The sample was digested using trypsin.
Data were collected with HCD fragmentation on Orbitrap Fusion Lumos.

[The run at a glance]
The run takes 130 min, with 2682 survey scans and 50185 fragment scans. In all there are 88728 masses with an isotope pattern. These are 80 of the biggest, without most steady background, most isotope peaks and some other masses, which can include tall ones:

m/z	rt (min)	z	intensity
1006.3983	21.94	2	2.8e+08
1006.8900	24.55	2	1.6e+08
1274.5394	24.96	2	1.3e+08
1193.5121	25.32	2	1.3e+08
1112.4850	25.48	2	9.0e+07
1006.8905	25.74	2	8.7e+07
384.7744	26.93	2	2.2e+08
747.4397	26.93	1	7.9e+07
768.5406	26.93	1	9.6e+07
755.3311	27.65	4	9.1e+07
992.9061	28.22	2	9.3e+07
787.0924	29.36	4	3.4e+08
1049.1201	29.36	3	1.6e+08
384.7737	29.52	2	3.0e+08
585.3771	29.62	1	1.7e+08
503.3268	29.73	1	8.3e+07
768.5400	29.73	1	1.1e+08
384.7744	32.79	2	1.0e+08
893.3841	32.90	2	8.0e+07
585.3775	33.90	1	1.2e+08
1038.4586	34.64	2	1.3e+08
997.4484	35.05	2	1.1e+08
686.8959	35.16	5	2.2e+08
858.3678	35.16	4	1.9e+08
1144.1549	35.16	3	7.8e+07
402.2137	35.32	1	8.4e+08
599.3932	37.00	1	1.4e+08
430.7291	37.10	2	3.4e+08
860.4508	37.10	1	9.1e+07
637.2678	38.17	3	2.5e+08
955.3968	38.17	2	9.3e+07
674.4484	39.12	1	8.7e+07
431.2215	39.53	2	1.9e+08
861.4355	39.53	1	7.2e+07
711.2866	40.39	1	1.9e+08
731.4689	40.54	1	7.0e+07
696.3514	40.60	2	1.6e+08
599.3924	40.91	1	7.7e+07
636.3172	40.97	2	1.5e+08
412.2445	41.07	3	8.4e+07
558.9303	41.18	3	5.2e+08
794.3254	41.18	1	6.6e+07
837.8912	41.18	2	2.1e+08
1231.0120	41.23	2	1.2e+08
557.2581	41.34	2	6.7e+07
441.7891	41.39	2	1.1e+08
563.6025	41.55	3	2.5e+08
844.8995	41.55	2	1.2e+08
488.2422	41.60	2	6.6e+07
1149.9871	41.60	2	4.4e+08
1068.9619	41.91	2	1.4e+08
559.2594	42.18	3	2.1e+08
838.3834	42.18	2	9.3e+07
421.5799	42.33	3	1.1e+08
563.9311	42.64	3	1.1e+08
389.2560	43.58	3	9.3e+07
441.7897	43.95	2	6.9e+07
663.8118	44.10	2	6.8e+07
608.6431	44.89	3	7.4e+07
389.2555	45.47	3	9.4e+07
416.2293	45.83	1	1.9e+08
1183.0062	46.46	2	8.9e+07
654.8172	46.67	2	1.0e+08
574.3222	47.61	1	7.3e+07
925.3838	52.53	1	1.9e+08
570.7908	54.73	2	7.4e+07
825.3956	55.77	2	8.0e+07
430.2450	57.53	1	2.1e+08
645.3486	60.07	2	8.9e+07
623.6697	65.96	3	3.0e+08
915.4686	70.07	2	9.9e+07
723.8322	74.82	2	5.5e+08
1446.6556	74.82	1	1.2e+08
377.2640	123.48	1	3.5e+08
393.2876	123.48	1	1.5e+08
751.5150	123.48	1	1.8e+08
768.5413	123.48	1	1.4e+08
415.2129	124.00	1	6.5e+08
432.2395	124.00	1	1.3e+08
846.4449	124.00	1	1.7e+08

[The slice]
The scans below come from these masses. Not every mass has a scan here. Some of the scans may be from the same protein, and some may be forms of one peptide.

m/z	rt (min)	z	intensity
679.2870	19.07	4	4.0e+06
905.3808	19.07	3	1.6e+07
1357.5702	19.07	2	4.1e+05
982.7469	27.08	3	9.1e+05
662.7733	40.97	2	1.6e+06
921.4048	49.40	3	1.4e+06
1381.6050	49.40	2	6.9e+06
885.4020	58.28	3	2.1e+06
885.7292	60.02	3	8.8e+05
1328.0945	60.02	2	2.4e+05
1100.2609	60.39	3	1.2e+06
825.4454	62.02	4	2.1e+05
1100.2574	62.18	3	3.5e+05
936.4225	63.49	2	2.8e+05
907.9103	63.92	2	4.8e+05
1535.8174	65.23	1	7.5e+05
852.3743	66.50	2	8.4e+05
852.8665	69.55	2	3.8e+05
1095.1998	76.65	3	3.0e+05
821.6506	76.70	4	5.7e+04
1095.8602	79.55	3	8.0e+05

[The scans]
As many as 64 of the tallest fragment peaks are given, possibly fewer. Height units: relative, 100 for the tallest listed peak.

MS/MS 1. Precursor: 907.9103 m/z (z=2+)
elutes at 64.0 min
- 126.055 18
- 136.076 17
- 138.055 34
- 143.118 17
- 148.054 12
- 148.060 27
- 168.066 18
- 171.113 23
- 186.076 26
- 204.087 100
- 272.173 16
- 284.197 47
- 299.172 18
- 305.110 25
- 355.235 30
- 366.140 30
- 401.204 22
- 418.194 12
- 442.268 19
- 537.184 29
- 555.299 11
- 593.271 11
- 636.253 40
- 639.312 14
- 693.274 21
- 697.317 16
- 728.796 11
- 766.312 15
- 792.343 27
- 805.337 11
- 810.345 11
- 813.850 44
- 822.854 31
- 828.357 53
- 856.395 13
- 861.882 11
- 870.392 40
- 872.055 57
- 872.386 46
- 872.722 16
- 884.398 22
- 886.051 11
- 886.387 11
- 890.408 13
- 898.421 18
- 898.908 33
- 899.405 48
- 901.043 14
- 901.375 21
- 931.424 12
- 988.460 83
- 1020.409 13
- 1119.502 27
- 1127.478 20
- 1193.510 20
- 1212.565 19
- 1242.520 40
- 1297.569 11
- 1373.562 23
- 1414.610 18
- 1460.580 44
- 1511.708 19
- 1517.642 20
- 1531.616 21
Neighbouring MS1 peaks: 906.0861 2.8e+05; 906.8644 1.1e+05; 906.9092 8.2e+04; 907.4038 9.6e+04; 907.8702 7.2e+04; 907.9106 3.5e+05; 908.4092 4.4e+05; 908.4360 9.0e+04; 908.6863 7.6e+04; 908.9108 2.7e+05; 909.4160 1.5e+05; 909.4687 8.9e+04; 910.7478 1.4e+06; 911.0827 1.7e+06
Marked peaks: 401.204 [y4+]; 639.312 [y6+ +HT]; 884.398 [y8+ +NM]; 1127.478 [y10+ +NE]; 1242.520 [y11+ +D]; 1373.562 [y12+ +M]; 1460.580 [y13+ +S]; 1531.616 [y14+ +A]; 766.312 [y14++]; 822.854 [y15++ +L]; 872.386 [y16++ +V]; 171.113 [b2+ +AV]; 284.197 [b3+ +L]; 355.235 [b4+ +A]; 442.268 [b5+ +S]; 931.424 [b9+]; 1414.610 [b13+]; 813.850 [b15++ +PD]; 870.392 [b16++ +I]; 555.299 [b6-H2O+]; 805.337 [b15-NH3++]; 861.882 [b16-NH3++]; 143.118 [a2+]; 898.908 [p-H2O++]; 899.405 [p-H2O++ 13C]
Likeliest peptide: AVLASMDNENMHTPDIG - 99%

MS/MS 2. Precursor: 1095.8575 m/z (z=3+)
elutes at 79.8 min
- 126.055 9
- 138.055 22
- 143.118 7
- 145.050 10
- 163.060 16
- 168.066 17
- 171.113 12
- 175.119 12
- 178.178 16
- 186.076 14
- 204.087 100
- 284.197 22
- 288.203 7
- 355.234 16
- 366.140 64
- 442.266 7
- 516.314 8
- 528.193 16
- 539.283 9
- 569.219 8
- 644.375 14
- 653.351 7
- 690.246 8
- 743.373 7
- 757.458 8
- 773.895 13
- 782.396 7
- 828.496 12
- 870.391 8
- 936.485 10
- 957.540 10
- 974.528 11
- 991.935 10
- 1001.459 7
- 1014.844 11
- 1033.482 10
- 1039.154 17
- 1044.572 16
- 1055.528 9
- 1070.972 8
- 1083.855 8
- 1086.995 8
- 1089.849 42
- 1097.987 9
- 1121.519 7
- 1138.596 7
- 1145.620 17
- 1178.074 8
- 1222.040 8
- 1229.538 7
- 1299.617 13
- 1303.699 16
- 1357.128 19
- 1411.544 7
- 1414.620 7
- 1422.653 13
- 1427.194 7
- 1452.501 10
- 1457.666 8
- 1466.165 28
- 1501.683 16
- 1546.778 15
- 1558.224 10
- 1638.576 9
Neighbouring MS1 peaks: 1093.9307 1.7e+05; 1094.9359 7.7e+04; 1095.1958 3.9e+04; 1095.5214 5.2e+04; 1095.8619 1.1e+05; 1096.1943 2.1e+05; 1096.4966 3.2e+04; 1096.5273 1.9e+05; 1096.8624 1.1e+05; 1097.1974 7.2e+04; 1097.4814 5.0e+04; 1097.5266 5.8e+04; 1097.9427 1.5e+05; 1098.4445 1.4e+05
Relative to scan 1, this peptide measures about 1470.74 Da heavier. Shared peaks include scan 1's b2+, b3+, b4+, b5+, b13+ and b16++. Shifted by that mass, divided by the ion's charge: that scan's y14++ to 1501.683 (y28++ here), y15++ to 1558.224 (y29++ here).
Marked peaks: 175.119 [y1+ +R]; 288.203 [y2+ +I]; 516.314 [y4+ +DI]; 644.375 [y5+ +Q]; 757.458 [y6+ +I]; 828.496 [y7+ +A]; 957.540 [y8+ +Q[Deamidated]]; 1044.572 [y9+ +S]; 1145.620 [y10+ +T]; 1303.699 [y12+ +GT]; 1546.778 [y15+ +GGQ[Deamidated]]; 773.895 [y15++]; 936.485 [y18++ +PDI]; 1055.528 [y20++ +HT]; 1178.074 [y22++ +NM]; 1299.617 [y24++ +NE]; 1357.128 [y25++ +D]; 1422.653 [y26++ +M]; 1466.165 [y27++ +S]; 1501.683 [y28++ +A]; 1001.459 [y28+++]; 1558.224 [y29++ +L]; 1039.154 [y29+++]; 171.113 [b2+ +AV]; 284.197 [b3+ +L]; 355.234 [b4+ +A]; 442.266 [b5+ +S]; 1414.620 [b13+]; 870.391 [b16++ +PDI]; 991.935 [b19++ +GGQ[Deamidated]]; 1070.972 [b21++ +GT]; 1229.538 [b24++ +TSQ[Deamidated]]; 1457.666 [y27-NH3++]; 143.118 [a2+]; 1089.849 [p-H2O+++]
Likeliest peptide: AVLASMDNENMHTPDIGGQ[Deamidated]GTTSQ[Deamidated]AIQDIIR - 95%

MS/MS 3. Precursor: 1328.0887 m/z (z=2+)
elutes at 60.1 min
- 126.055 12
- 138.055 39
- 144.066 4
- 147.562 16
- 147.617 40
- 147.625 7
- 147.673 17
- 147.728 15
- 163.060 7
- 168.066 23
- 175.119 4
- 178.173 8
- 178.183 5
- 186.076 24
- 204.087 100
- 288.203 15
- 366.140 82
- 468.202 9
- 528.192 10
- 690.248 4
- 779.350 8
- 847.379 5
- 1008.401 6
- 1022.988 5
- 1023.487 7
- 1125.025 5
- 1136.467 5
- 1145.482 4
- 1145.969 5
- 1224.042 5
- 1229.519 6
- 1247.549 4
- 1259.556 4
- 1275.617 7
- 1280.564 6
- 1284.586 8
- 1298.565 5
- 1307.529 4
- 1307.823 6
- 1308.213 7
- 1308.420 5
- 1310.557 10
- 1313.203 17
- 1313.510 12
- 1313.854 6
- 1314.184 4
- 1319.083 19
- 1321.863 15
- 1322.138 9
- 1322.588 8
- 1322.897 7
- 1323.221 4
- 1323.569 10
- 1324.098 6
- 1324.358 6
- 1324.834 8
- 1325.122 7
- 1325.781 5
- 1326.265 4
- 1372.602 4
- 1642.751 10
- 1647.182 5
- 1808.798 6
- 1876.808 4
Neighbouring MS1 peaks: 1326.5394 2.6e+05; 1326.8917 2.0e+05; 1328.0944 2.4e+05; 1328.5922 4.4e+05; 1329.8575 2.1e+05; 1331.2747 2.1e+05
Marked peaks: 175.119 [y1+ +R]; 288.203 [y2+ +I]; 847.379 [y7+]; 1136.467 [y10+ +SSN[Deamidated]]; 1372.602 [y12+ +HV]; 1876.808 [y16+]; 1224.042 [y21++]; 1259.556 [y22++ +A]; 468.202 [b4+]; 779.350 [b7+ +PVD]; 1808.798 [b16+]; 1319.083 [p-H2O++]
Likeliest peptide: HAC[Carbamidomethyl]VPVDFEEVHVSSN[Deamidated]ADEEDIR - 85%

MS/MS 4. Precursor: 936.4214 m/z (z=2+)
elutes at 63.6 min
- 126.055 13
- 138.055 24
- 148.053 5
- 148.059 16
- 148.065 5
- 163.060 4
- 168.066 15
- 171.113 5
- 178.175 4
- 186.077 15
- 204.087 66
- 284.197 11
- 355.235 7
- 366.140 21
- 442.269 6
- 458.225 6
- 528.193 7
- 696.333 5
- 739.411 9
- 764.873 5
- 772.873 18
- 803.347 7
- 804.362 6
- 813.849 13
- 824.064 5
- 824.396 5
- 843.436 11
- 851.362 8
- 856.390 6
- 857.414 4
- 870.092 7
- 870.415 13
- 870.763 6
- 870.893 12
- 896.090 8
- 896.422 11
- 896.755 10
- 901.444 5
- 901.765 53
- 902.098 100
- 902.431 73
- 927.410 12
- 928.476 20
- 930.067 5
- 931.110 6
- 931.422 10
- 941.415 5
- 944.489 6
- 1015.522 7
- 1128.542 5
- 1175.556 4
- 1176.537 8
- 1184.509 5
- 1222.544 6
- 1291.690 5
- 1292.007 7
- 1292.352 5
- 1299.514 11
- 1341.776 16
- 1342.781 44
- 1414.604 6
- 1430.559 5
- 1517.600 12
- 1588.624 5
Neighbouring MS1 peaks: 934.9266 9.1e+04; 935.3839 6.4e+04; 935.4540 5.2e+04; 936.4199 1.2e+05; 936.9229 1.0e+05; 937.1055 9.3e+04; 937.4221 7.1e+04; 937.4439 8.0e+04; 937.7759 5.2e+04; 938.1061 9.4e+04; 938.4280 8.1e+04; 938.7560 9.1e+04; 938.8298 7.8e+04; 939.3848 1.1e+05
Relative to scan 1, this peptide measures about 57.02 Da heavier. Recurring here: scan 1's b2+, b3+, b4+, b5+, b9+, b13+ and b15++. Moved by the same mass: that scan's y4+ to 458.225 (y5+ here), y6+ to 696.333 (y7+ here), y8+ to 941.415 (y9+ here), y10+ to 1184.509 (y11+ here), y11+ to 1299.514 (y12+ here).
Marked peaks: 458.225 [y5+]; 696.333 [y7+ +HT]; 941.415 [y9+ +NM]; 1184.509 [y11+ +NE]; 1299.514 [y12+ +D]; 1430.559 [y13+ +M]; 1517.600 [y14+ +S]; 1588.624 [y15+ +A]; 851.362 [y16++ +L]; 171.113 [b2+ +AV]; 284.197 [b3+ +L]; 355.235 [b4+ +A]; 442.269 [b5+ +S]; 931.422 [b9+]; 1414.604 [b13+]; 813.849 [b15++ +PD]; 927.410 [p-H2O++]
Likeliest peptide: AVLASMDNENMHTPDIGG - 99%

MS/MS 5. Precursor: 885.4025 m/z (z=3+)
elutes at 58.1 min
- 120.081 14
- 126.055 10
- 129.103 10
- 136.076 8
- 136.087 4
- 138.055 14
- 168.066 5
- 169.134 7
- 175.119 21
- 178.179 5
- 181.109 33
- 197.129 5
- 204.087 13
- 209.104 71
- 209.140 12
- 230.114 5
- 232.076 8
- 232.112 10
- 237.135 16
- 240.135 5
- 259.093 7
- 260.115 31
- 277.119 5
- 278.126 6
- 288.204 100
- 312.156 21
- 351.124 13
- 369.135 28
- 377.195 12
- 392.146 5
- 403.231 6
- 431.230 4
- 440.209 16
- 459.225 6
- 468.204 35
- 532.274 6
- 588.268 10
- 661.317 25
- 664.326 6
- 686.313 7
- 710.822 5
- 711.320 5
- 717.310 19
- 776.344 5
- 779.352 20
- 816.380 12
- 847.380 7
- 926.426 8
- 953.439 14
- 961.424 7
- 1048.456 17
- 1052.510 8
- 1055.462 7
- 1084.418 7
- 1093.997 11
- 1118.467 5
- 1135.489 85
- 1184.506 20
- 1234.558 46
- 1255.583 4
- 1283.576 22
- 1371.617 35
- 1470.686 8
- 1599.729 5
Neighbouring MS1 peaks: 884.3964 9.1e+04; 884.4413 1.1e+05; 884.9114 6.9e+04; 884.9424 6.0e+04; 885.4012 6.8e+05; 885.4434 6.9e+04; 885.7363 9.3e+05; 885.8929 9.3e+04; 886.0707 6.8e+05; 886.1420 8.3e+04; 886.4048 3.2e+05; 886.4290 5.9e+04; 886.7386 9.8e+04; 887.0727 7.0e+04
Compared with scan 3, this peptide measures about 0.98 Da lighter. Shared peaks include that scan's b4+, b7+, y1+, y2+ and y7+. Shifted by that mass: that scan's y10+ to 1135.489, y12+ to 1371.617.
Marked peaks: 175.119 [y1+ +R]; 288.204 [y2+ +I]; 403.231 [y3+ +D]; 532.274 [y4+ +E]; 661.317 [y5+ +E]; 776.344 [y6+ +D]; 847.380 [y7+ +A]; 961.424 [y8+ +N]; 1048.456 [y9+ +S]; 1135.489 [y10+ +S]; 1234.558 [y11+ +V]; 1371.617 [y12+ +H]; 686.313 [y12++]; 1470.686 [y13+ +V]; 1599.729 [y14+ +E]; 1093.997 [y19++]; 209.104 [b2+ +HA]; 369.135 [b3+ +C[Carbamidomethyl]]; 468.204 [b4+ +V]; 664.326 [b6+ +PV]; 779.352 [b7+ +D]; 926.426 [b8+ +F]; 1055.462 [b9+ +E]; 1184.506 [b10+ +E]; 1283.576 [b11+ +V]; 710.822 [b12++ +H]; 1118.467 [y10-NH3+]; 351.124 [b3-H2O+]; 181.109 [a2+]; 440.209 [a4+]; 1255.583 [a11+]; 169.134 [internal VP-CO]; 197.129 [internal VP]; 209.140 [internal VH-CO]; 232.076 [internal AC[Carbamidomethyl]]; 237.135 [internal VH]; 259.093 [internal EE]; 277.119 [internal FE]; 312.156 [internal PVD]; 392.146 [internal DFE]; 459.225 [internal PVDF]; 588.268 [internal PVDFE]; 717.310 [internal PVDFEE]; 120.081 [imm. F]; 711.320 [b12++ 13C]
Likeliest peptide: HAC[Carbamidomethyl]VPVDFEEVHVSSNADEEDIR - 99%

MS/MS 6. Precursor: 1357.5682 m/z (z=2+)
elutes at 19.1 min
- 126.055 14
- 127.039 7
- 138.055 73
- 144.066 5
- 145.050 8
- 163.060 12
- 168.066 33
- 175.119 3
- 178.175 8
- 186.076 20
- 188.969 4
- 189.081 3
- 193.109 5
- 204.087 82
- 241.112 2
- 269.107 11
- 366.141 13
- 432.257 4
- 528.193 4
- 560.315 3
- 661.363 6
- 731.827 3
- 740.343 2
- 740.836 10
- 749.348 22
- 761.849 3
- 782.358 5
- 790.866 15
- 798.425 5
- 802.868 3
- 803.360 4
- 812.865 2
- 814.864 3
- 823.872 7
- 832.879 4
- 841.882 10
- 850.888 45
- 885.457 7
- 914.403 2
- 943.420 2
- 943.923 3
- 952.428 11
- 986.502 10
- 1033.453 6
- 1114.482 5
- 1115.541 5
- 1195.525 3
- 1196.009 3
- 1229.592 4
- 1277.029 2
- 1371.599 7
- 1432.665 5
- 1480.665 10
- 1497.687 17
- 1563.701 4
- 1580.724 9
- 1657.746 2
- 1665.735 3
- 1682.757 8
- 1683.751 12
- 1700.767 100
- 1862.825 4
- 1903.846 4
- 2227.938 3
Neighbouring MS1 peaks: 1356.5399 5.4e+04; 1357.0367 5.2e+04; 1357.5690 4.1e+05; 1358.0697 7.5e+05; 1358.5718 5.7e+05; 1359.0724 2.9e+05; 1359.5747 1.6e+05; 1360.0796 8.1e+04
Marked peaks: 175.119 [y1+ +R]; 432.257 [y4+ +GSL]; 560.315 [y5+ +Q]; 661.363 [y6+ +T]; 798.425 [y7+ +H]; 885.457 [y8+ +S]; 986.502 [y9+ +T]; 1115.541 [y10+ +E]; 1229.592 [y11+ +N]; 269.107 [b2+ +HM]; 241.112 [a2+]; 138.055 [ox HexNAc fragment]; 144.066 [ox HexNAc fragment]; 168.066 [ox HexNAc-2H2O]; 186.076 [ox HexNAc-H2O]; 204.087 [ox HexNAc]; 366.141 [ox HexHexNAc]; 528.193 [ox Hex2HexNAc]; 749.348 [Y0++]; 850.888 [Y1++]; 952.428 [Y2++]; 1033.453 [Y3++]; 1114.482 [Y4++]; 1497.687 [Y0+]; 1700.767 [Y1+]; 1903.846 [Y2+]; 2227.938 [Y4+]
Likeliest peptide: HMNETSHTQGSLR plus an N-glycan near 1216 Da; its composition is open - 90%

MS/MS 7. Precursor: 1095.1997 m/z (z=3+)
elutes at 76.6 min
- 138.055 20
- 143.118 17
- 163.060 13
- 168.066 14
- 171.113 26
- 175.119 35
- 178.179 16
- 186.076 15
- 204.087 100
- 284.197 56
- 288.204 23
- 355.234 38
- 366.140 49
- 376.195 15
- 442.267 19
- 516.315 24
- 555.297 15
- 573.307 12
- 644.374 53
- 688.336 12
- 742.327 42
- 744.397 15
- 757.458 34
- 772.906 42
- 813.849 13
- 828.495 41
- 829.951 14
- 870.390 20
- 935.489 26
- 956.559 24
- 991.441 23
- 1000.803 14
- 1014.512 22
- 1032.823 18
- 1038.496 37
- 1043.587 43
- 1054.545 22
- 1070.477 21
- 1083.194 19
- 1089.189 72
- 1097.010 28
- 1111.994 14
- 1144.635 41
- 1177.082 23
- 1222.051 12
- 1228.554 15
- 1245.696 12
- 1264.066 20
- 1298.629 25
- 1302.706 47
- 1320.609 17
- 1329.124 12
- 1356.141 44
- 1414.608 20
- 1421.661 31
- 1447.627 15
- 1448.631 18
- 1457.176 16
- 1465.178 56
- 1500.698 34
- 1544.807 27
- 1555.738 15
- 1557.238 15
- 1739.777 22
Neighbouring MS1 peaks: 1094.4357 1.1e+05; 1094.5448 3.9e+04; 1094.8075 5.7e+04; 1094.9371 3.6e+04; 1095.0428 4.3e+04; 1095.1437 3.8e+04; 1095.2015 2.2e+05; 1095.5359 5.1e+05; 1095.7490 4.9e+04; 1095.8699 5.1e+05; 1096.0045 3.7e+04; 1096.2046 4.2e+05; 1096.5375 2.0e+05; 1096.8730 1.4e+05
Against scan 2, the neutral mass is about 1.97 Da lighter. Recurring here: that scan's b13+, b16++, y1+, y2+, y4+, y5+, y6+ and y7+. Moved by the same mass, divided by the ion's charge: scan 2's b24++ to 1228.554, y15+ to 1544.807, y15++ to 772.906, y18++ to 935.489, y20++ to 1054.545.
Marked peaks: 175.119 [y1+ +R]; 288.204 [y2+ +I]; 516.315 [y4+ +DI]; 644.374 [y5+ +Q]; 757.458 [y6+ +I]; 828.495 [y7+ +A]; 956.559 [y8+ +Q]; 1043.587 [y9+ +S]; 1144.635 [y10+ +T]; 1302.706 [y12+ +GT]; 744.397 [y14++ +GQ]; 1544.807 [y15+ +G]; 772.906 [y15++]; 935.489 [y18++ +PDI]; 1054.545 [y20++ +HT]; 1177.082 [y22++ +NM]; 1298.629 [y24++ +NE]; 1356.141 [y25++ +D]; 1421.661 [y26++ +M]; 1465.178 [y27++ +S]; 1500.698 [y28++ +A]; 1000.803 [y28+++]; 1557.238 [y29++ +L]; 1038.496 [y29+++]; 171.113 [b2+ +AV]; 284.197 [b3+ +L]; 355.234 [b4+ +A]; 442.267 [b5+ +S]; 573.307 [b6+ +M]; 688.336 [b7+ +D]; 1414.608 [b13+]; 813.849 [b15++ +PD]; 1739.777 [b16+ +I]; 870.390 [b16++]; 991.441 [b19++ +GGQ]; 1070.477 [b21++ +GT]; 1228.554 [b24++ +TSQ]; 1264.066 [b25++ +A]; 1320.609 [b26++ +I]; 555.297 [b6-H2O+]; 1111.994 [b22-H2O++]; 143.118 [a2+]; 1089.189 [p-H2O+++]
Likeliest peptide: AVLASMDNENMHTPDIGGQGTTSQAIQDIIR - 99%

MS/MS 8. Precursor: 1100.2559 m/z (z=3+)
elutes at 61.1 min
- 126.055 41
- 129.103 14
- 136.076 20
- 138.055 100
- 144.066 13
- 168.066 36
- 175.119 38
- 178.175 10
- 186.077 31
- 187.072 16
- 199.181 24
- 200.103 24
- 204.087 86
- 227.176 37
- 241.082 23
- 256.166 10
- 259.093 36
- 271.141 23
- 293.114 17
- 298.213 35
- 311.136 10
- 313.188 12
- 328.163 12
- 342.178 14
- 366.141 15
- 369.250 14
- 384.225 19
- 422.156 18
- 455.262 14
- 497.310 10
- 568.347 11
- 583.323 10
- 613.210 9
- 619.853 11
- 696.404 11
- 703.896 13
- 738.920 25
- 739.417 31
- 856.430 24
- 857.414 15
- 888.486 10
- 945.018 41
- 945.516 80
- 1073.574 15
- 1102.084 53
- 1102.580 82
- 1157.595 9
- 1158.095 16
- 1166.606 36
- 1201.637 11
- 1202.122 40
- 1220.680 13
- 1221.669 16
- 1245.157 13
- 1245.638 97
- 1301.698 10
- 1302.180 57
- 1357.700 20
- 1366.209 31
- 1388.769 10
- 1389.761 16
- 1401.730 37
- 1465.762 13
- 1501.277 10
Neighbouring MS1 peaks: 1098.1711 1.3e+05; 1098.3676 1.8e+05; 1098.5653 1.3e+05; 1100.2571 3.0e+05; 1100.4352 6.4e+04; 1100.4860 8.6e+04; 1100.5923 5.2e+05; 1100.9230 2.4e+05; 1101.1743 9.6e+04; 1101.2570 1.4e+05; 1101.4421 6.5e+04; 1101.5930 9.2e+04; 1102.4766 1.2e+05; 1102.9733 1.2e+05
Marked peaks: 175.119 [y1+ +R]; 888.486 [y8+]; 619.853 [y11++ +PPR]; 703.896 [y13++ +PA]; 739.417 [y14++ +A]; 945.516 [y18++]; 1073.574 [y21++ +GAQ]; 1102.084 [y22++ +G]; 1166.606 [y23++ +Q[Deamidated]]; 1202.122 [y24++ +A]; 1245.638 [y25++ +S]; 1302.180 [y26++ +L]; 1366.209 [y27++ +Q]; 1401.730 [y28++ +A]; 1465.762 [y29++ +Q]; 1501.277 [y30++ +A]; 227.176 [b2+ +IL]; 298.213 [b3+ +A]; 369.250 [b4+ +A]; 497.310 [b5+ +Q]; 568.347 [b6+ +A]; 696.404 [b7+ +Q]; 1220.680 [y11-H2O+]; 1221.669 [y11-NH3+]; 1388.769 [y13-H2O+]; 1389.761 [y13-NH3+]; 1157.595 [y23-H2O++]; 1158.095 [y23-NH3++]; 1357.700 [y27-NH3++]; 199.181 [a2+]; 187.072 [internal Q[Deamidated]G]; 200.103 [internal AQ]; 256.166 [internal LAA]; 271.141 [internal AAQ]; 313.188 [internal AQL]; 328.163 [internal QAQ]; 342.178 [internal AAQA]; 384.225 [internal LAAQ]; 1102.580 [y22++ 13C]
Likeliest peptide: ILAAQAQLSAQ[Deamidated]GGAQPSVEAPAPPRPTATQ[Deamidated]LTR - 90%

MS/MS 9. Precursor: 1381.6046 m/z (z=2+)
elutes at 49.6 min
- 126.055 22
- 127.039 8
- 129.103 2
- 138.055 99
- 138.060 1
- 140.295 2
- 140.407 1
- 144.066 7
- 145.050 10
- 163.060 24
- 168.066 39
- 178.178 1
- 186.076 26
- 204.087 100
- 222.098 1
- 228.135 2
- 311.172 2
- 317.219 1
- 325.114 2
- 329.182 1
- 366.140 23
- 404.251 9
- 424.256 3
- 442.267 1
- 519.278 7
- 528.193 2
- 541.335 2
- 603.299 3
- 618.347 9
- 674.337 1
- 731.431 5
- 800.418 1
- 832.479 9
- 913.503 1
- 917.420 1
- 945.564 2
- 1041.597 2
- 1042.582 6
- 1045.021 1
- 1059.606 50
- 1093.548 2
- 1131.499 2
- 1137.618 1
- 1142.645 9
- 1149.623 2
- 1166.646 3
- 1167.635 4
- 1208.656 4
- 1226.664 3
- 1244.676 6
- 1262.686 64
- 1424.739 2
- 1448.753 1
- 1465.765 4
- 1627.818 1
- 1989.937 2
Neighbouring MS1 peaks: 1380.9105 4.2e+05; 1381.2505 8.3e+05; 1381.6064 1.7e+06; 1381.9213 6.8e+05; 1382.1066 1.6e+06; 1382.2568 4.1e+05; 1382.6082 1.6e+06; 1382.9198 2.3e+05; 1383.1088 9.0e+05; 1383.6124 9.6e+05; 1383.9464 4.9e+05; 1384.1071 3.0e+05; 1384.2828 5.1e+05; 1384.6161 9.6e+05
Marked peaks: 317.219 [y3+ +GLK]; 404.251 [y4+ +S]; 519.278 [y5+ +D]; 618.347 [y6+ +V]; 731.431 [y7+ +I]; 832.479 [y8+ +T]; 945.564 [y9+ +L]; 228.135 [b2+ +NL]; 329.182 [b3+ +T]; 442.267 [b4+ +I]; 541.335 [b5+ +V]; 800.418 [b8+ +DSG]; 913.503 [b9+ +L]; 129.103 [y1-H2O+]; 311.172 [b3-H2O+]; 424.256 [b4-H2O+]; 138.055 [ox HexNAc fragment]; 144.066 [ox HexNAc fragment]; 168.066 [ox HexNAc-2H2O]; 186.076 [ox HexNAc-H2O]; 204.087 [ox HexNAc]; 366.140 [ox HexHexNAc]; 528.193 [ox Hex2HexNAc]; 1059.606 [Y0+]; 1262.686 [Y1+]; 1465.765 [Y2+]; 1627.818 [Y3+]
Likeliest peptide: N[Glycan:HexNAc2Hex8]LTIVDSGLK - 90%

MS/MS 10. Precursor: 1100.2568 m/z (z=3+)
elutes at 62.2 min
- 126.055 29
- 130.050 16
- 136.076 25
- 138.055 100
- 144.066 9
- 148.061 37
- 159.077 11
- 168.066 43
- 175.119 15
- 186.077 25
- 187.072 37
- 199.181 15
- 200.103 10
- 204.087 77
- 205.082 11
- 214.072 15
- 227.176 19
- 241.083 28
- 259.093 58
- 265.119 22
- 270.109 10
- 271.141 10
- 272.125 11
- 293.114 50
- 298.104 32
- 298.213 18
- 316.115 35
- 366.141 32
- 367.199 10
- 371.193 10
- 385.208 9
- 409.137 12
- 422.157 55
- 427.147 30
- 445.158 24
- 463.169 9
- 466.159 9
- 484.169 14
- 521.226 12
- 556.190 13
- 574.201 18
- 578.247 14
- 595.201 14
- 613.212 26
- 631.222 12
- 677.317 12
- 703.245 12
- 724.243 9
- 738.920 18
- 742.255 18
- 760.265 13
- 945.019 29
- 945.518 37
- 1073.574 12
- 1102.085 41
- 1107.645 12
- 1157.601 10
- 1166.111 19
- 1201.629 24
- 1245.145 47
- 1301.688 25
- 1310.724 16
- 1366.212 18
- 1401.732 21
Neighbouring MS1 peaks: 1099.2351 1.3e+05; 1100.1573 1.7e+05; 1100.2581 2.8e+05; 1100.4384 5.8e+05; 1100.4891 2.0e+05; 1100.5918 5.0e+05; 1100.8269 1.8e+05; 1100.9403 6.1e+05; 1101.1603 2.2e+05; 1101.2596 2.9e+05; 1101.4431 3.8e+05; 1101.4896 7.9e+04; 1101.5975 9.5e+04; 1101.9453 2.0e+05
The same precursor as scan 8. A modification may sit on another residue here, which would move the fragments between the two sites. The peaks in common include that scan's b2+, b3+, y1+, y21++, y22++, y27++ and y28++.
Marked peaks: 175.119 [y1+ +R]; 738.920 [y14++]; 945.019 [y18++]; 1073.574 [y21++ +GAQ[Deamidated]]; 1102.085 [y22++ +G]; 1166.111 [y23++ +Q]; 1201.629 [y24++ +A]; 1245.145 [y25++ +S]; 1301.688 [y26++ +L]; 1366.212 [y27++ +Q[Deamidated]]; 1401.732 [y28++ +A]; 227.176 [b2+ +IL]; 298.213 [b3+ +A]; 1157.601 [y23-NH3++]; 199.181 [a2+]; 271.141 [internal AAQ]; 371.193 [internal PTAT]; 945.518 [y18++ 13C]
Likeliest peptide: ILAAQAQ[Deamidated]LSAQGGAQ[Deamidated]PSVEAPAPPRPTATQLTR - 80%; ILAAQAQ[Deamidated]LSAQGGAQPSVEAPAPPRPTATQ[Deamidated]LTR - 10%

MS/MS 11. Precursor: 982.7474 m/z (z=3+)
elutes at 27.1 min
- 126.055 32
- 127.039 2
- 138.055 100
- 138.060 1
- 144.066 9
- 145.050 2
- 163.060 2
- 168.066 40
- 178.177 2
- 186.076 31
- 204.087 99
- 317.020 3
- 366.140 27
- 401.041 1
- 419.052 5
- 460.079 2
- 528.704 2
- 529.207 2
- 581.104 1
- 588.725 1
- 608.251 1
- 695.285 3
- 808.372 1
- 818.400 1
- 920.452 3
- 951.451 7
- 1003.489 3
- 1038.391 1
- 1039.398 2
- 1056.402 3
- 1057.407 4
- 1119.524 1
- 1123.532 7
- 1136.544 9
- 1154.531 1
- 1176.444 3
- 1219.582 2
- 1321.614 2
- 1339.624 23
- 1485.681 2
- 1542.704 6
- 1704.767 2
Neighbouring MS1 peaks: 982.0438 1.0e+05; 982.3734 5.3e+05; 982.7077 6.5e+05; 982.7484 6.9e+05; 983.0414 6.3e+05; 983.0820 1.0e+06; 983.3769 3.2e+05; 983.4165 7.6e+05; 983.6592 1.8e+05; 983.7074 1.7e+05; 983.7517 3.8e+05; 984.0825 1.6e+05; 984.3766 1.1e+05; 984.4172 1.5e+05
Marked peaks: 608.251 [y6+]; 695.285 [y7+ +S]; 808.372 [y8+ +I]; 138.055 [ox HexNAc fragment]; 144.066 [ox HexNAc fragment]; 168.066 [ox HexNAc-2H2O]; 186.076 [ox HexNAc-H2O]; 204.087 [ox HexNAc]; 366.140 [ox HexHexNAc]; 1136.544 [Y0+]; 1339.624 [Y1+]; 1485.681 [Y1+Fuc+]; 1542.704 [Y2+]; 1704.767 [Y3+]
Likeliest peptide: ITN[Glycan:HexNAc5Hex4Fuc1]ISSDDSGK - 90%

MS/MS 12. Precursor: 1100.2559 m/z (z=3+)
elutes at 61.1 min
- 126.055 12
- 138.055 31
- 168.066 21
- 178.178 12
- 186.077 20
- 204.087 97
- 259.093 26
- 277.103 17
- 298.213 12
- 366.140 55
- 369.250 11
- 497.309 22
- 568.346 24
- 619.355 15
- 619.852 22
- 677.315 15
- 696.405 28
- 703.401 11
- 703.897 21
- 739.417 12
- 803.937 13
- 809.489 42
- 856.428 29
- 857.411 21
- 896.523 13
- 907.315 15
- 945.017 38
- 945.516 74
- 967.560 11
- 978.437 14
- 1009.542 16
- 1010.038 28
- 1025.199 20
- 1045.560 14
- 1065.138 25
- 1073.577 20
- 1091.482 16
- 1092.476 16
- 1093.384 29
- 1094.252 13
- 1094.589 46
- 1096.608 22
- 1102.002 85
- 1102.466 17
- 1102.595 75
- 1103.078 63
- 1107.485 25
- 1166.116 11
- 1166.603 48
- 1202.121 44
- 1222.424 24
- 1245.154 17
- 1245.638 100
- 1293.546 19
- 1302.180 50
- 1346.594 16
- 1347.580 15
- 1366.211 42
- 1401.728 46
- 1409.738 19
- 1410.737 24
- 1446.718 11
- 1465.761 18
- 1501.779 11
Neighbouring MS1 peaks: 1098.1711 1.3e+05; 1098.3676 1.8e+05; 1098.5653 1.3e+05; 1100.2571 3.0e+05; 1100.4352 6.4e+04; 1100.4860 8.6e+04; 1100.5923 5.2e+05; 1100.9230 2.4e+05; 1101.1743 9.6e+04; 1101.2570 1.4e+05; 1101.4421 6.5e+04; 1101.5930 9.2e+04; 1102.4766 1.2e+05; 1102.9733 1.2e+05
The same precursor as scan 8 and at about the same time. Recurring here: that scan's y21++, y23++, y24++, y25++, y26++, y27++, y28++ and y29++.
Marked peaks: 619.852 [y11++]; 703.897 [y13++ +PA]; 739.417 [y14++ +A]; 803.937 [y15++ +E]; 945.516 [y18++ +PSV]; 1009.542 [y19++ +Q]; 1073.577 [y21++ +GA]; 1166.603 [y23++ +Q[Deamidated]G]; 1202.121 [y24++ +A]; 1245.638 [y25++ +S]; 1302.180 [y26++ +L]; 1366.211 [y27++ +Q]; 1401.728 [y28++ +A]; 1465.761 [y29++ +Q]; 298.213 [b3+ +ILA]; 369.250 [b4+ +A]; 497.309 [b5+ +Q]; 568.346 [b6+ +A]; 696.405 [b7+ +Q]; 809.489 [b8+ +L]; 896.523 [b9+ +S]; 967.560 [b10+ +A]; 1096.608 [b11+ +Q[Deamidated]]; 1409.738 [b15+]; 1094.252 [p-H2O+++]; 1094.589 [p-NH3+++]; 1010.038 [y19++ 13C]; 1410.737 [b15+ 13C]
Likeliest peptide: ILAAQAQLSAQ[Deamidated]GGAQPSVEAPAPPRPTATQ[Deamidated]LTR - 80%; ILAAQAQLSAQGGAQ[Deamidated]PSVEAPAPPRPTATQ[Deamidated]LTR - 15%

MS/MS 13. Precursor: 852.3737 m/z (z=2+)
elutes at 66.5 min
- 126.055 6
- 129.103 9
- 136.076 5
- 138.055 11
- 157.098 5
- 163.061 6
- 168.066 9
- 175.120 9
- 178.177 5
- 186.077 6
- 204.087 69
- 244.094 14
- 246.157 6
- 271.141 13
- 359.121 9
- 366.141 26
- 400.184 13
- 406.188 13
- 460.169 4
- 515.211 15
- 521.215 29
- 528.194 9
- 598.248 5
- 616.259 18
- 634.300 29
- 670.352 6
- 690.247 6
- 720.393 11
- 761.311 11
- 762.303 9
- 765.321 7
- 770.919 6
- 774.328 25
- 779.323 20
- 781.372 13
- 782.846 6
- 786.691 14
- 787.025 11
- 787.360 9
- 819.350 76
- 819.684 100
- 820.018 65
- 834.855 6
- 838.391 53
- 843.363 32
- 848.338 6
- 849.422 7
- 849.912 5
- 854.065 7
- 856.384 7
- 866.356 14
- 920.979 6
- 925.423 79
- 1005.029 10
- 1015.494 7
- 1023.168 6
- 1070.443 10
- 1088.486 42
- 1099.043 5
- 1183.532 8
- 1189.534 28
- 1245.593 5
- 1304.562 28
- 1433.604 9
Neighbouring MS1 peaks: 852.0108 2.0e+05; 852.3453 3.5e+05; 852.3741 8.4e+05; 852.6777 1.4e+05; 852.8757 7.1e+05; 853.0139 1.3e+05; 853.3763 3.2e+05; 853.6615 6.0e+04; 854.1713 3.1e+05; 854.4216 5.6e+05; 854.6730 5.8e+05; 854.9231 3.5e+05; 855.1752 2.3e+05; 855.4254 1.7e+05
Marked peaks: 175.120 [y1+ +R]; 246.157 [y2+ +A]; 406.188 [y3+ +C[Carbamidomethyl]]; 521.215 [y4+ +D]; 634.300 [y5+ +L]; 781.372 [y6+ +F]; 838.391 [y7+ +G]; 925.423 [y8+ +S]; 1088.486 [y9+ +Y]; 1189.534 [y10+ +T]; 1304.562 [y11+ +D]; 1433.604 [y12+ +E]; 774.328 [y13++ +N]; 157.098 [b2+ +GV]; 271.141 [b3+ +N]; 400.184 [b4+ +E]; 515.211 [b5+ +D]; 616.259 [b6+ +T]; 779.323 [b7+ +Y]; 866.356 [b8+ +S]; 1070.443 [b10+ +GF]; 1183.532 [b11+ +L]; 765.321 [y13-H2O++]; 598.248 [b6-H2O+]; 761.311 [b7-H2O+]; 762.303 [b7-NH3+]; 848.338 [b8-H2O+]; 129.103 [a2+]; 843.363 [p-H2O++]; 244.094 [internal NE]; 359.121 [internal NED]; 460.169 [internal NEDT]; 136.076 [imm. Y]
Likeliest peptide: GVNEDTYSGFLDC[Carbamidomethyl]AR - 99%

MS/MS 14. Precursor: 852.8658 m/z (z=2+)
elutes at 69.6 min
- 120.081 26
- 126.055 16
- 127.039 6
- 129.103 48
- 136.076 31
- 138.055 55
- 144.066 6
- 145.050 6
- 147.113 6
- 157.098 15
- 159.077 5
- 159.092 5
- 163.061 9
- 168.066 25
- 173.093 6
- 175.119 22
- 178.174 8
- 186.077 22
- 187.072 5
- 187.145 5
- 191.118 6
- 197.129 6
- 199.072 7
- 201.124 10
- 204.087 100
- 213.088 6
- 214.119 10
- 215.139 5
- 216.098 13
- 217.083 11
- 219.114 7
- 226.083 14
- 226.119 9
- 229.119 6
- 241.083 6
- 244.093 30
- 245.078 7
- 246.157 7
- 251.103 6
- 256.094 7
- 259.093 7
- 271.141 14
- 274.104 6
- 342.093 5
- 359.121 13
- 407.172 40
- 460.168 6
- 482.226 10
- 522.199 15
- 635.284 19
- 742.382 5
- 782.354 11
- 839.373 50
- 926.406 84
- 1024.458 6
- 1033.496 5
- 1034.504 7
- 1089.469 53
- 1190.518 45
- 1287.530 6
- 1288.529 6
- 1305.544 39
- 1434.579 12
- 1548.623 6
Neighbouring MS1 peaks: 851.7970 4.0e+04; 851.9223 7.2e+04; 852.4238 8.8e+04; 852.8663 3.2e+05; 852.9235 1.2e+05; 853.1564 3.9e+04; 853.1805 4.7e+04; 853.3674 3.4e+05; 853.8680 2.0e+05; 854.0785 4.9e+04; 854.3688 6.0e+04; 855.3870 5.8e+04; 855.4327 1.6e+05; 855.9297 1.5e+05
Marked peaks: none made
Likeliest peptide: no peptide assigned

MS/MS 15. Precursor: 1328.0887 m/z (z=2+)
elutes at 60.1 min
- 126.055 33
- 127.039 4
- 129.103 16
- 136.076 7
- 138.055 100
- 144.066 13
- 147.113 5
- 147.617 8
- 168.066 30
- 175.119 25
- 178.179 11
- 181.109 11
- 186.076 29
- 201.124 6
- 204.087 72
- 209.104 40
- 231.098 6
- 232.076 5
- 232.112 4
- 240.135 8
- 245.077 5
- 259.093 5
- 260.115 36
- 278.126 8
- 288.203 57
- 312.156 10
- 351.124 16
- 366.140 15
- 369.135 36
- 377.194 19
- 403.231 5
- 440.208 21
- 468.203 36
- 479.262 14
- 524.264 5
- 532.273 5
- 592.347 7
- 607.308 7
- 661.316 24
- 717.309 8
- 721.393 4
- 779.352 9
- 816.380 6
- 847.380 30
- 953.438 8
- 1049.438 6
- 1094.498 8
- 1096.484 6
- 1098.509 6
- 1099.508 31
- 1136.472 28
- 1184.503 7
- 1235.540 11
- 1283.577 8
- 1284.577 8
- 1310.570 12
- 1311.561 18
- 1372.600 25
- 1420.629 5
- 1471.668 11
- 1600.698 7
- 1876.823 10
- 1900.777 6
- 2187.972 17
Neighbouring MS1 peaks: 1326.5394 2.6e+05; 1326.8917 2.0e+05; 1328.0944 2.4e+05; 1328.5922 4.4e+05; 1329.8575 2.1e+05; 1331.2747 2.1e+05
Same precursor as scan 3 and at about the same time. The peaks in common include that scan's b4+, b7+, y1+, y2+, y7+, y10+, y12+ and y16+.
Marked peaks: 175.119 [y1+ +R]; 288.203 [y2+ +I]; 403.231 [y3+ +D]; 532.273 [y4+ +E]; 661.316 [y5+ +E]; 847.380 [y7+ +AD]; 1049.438 [y9+ +SN[Deamidated]]; 1136.472 [y10+ +S]; 1235.540 [y11+ +V]; 1372.600 [y12+ +H]; 1471.668 [y13+ +V]; 1600.698 [y14+ +E]; 1876.823 [y16+ +FE]; 2187.972 [y19+ +PVD]; 1094.498 [y19++]; 209.104 [b2+ +HA]; 369.135 [b3+ +C[Carbamidomethyl]]; 468.203 [b4+ +V]; 779.352 [b7+ +PVD]; 1184.503 [b10+ +FEE]; 1283.577 [b11+ +V]; 1420.629 [b12+ +H]; 351.124 [b3-H2O+]; 181.109 [a2+]; 440.208 [a4+]; 231.098 [internal EE-CO]; 232.076 [internal AC[Carbamidomethyl]]; 245.077 [internal DE]; 259.093 [internal EE]; 312.156 [internal PVD]; 717.309 [internal PVDFEE]; 1284.577 [b11+ 13C]
Likeliest peptide: HAC[Carbamidomethyl]VPVDFEEVHVSSN[Deamidated]ADEEDIR - 98%

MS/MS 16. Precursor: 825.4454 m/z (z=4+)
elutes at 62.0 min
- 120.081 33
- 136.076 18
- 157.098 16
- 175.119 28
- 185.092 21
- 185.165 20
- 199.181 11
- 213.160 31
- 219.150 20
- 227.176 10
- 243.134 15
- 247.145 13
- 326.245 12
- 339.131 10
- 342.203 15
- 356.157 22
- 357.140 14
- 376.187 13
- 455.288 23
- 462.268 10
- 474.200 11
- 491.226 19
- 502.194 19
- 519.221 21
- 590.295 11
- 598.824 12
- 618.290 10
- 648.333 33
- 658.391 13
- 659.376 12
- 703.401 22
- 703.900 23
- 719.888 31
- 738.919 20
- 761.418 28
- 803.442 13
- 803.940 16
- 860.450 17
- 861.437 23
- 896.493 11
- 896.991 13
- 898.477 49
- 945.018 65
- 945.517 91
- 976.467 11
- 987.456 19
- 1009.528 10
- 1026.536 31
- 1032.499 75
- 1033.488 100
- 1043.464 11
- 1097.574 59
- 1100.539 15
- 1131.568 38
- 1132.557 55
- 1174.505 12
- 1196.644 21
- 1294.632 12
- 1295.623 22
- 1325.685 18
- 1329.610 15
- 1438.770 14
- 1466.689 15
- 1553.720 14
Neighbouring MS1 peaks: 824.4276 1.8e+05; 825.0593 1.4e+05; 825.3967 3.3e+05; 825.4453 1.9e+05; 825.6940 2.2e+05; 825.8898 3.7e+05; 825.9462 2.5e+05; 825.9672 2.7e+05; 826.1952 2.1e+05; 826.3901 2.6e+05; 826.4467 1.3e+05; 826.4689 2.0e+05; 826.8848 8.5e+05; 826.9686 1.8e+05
Marked peaks: 175.119 [y1+ +R]; 703.401 [y13++]; 738.919 [y14++ +A]; 803.442 [y15++ +E]; 896.493 [y17++ +SV]; 945.018 [y18++ +P]; 227.176 [b2+ +IL]; 199.181 [a2+]; 703.900 [y13++ 13C]; 803.940 [y15++ 13C]; 896.991 [y17++ 13C]; 945.517 [y18++ 13C]
Likeliest peptide: ILAAQAQLSAQGGAQ[Deamidated]PSVEAPAPPRPTATQLTR picked at isotope +1 - 20%; ILAAQ[Deamidated]AQLSAQGGAQ[Deamidated]PSVEAPAPPRPTATQLTR - 15%; ILAAQAQLSAQ[Deamidated]GGAQ[Deamidated]PSVEAPAPPRPTATQLTR - 15%; ILAAQAQ[Deamidated]LSAQGGAQ[Deamidated]PSVEAPAPPRPTATQLTR - 15%

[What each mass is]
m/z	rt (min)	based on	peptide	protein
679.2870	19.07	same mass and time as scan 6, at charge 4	HMNETSHTQGSLR plus an N-glycan near 1216 Da; its composition is open	Ntrk2
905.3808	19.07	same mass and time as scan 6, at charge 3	HMNETSHTQGSLR, glycosylated (about 1216 Da of glycan, composition uncertain)	Ntrk2
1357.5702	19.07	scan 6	HMNETSHTQGSLR with an N-glycan of about 1216 Da, composition not settled	Ntrk2
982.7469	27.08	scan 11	ITN[Glycan:HexNAc5Hex4Fuc1]ISSDDSGK	Ntrk2
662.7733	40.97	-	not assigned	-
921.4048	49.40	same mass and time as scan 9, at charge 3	N[Glycan:HexNAc2Hex8]LTIVDSGLK	Ntrk2
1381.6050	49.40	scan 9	N[Glycan:HexNAc2Hex8]LTIVDSGLK	Ntrk2
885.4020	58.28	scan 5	HAC[Carbamidomethyl]VPVDFEEVHVSSNADEEDIR	Idh3g
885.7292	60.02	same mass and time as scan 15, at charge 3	HAC[Carbamidomethyl]VPVDFEEVHVSSN[Deamidated]ADEEDIR	Idh3g
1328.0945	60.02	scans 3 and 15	HAC[Carbamidomethyl]VPVDFEEVHVSSN[Deamidated]ADEEDIR	Idh3g
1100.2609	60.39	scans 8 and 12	ILAAQAQLSAQ[Deamidated]GGAQPSVEAPAPPRPTATQ[Deamidated]LTR	Slc25a22
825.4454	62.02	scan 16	ILAAQAQLSAQGGAQ[Deamidated]PSVEAPAPPRPTATQLTR picked at isotope +1 (only a guess)	Slc25a22, if the peptide is right
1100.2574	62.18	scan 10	ILAAQAQ[Deamidated]LSAQGGAQ[Deamidated]PSVEAPAPPRPTATQLTR (site uncertain)	Slc25a22
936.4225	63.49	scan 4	AVLASMDNENMHTPDIGG	Idh3g
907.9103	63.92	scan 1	AVLASMDNENMHTPDIG	Idh3g
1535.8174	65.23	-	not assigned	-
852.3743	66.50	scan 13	GVNEDTYSGFLDC[Carbamidomethyl]AR	Slc25a22
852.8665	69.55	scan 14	not assigned	-
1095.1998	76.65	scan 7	AVLASMDNENMHTPDIGGQGTTSQAIQDIIR	Idh3g
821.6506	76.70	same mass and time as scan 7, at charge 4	AVLASMDNENMHTPDIGGQGTTSQAIQDIIR	Idh3g
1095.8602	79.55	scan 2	AVLASMDNENMHTPDIGGQ[Deamidated]GTTSQ[Deamidated]AIQDIIR	Idh3g

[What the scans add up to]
- Scans 1, 2, 3, 4, 5, 7 and 15: 4 peptides of Isocitrate dehydrogenase [NAD] subunit gamma 1, mitochondrial (Idh3g, P70404). These scans cover residues 79-101 and 351-381 of its 393 residues.
- Scans 6, 9 and 11: 3 peptides of BDNF/NT-3 growth factors receptor (Ntrk2, P15209). These scans cover residues 95-104 and 239-262 of its 821 residues.
- Scans 8, 10, 12 and 13: 2 peptides of Mitochondrial glutamate carrier 1 (Slc25a22, Q9D6M3). These scans cover residues 143-175 and 259-273 of its 323 residues. Scan 16 may belong here too.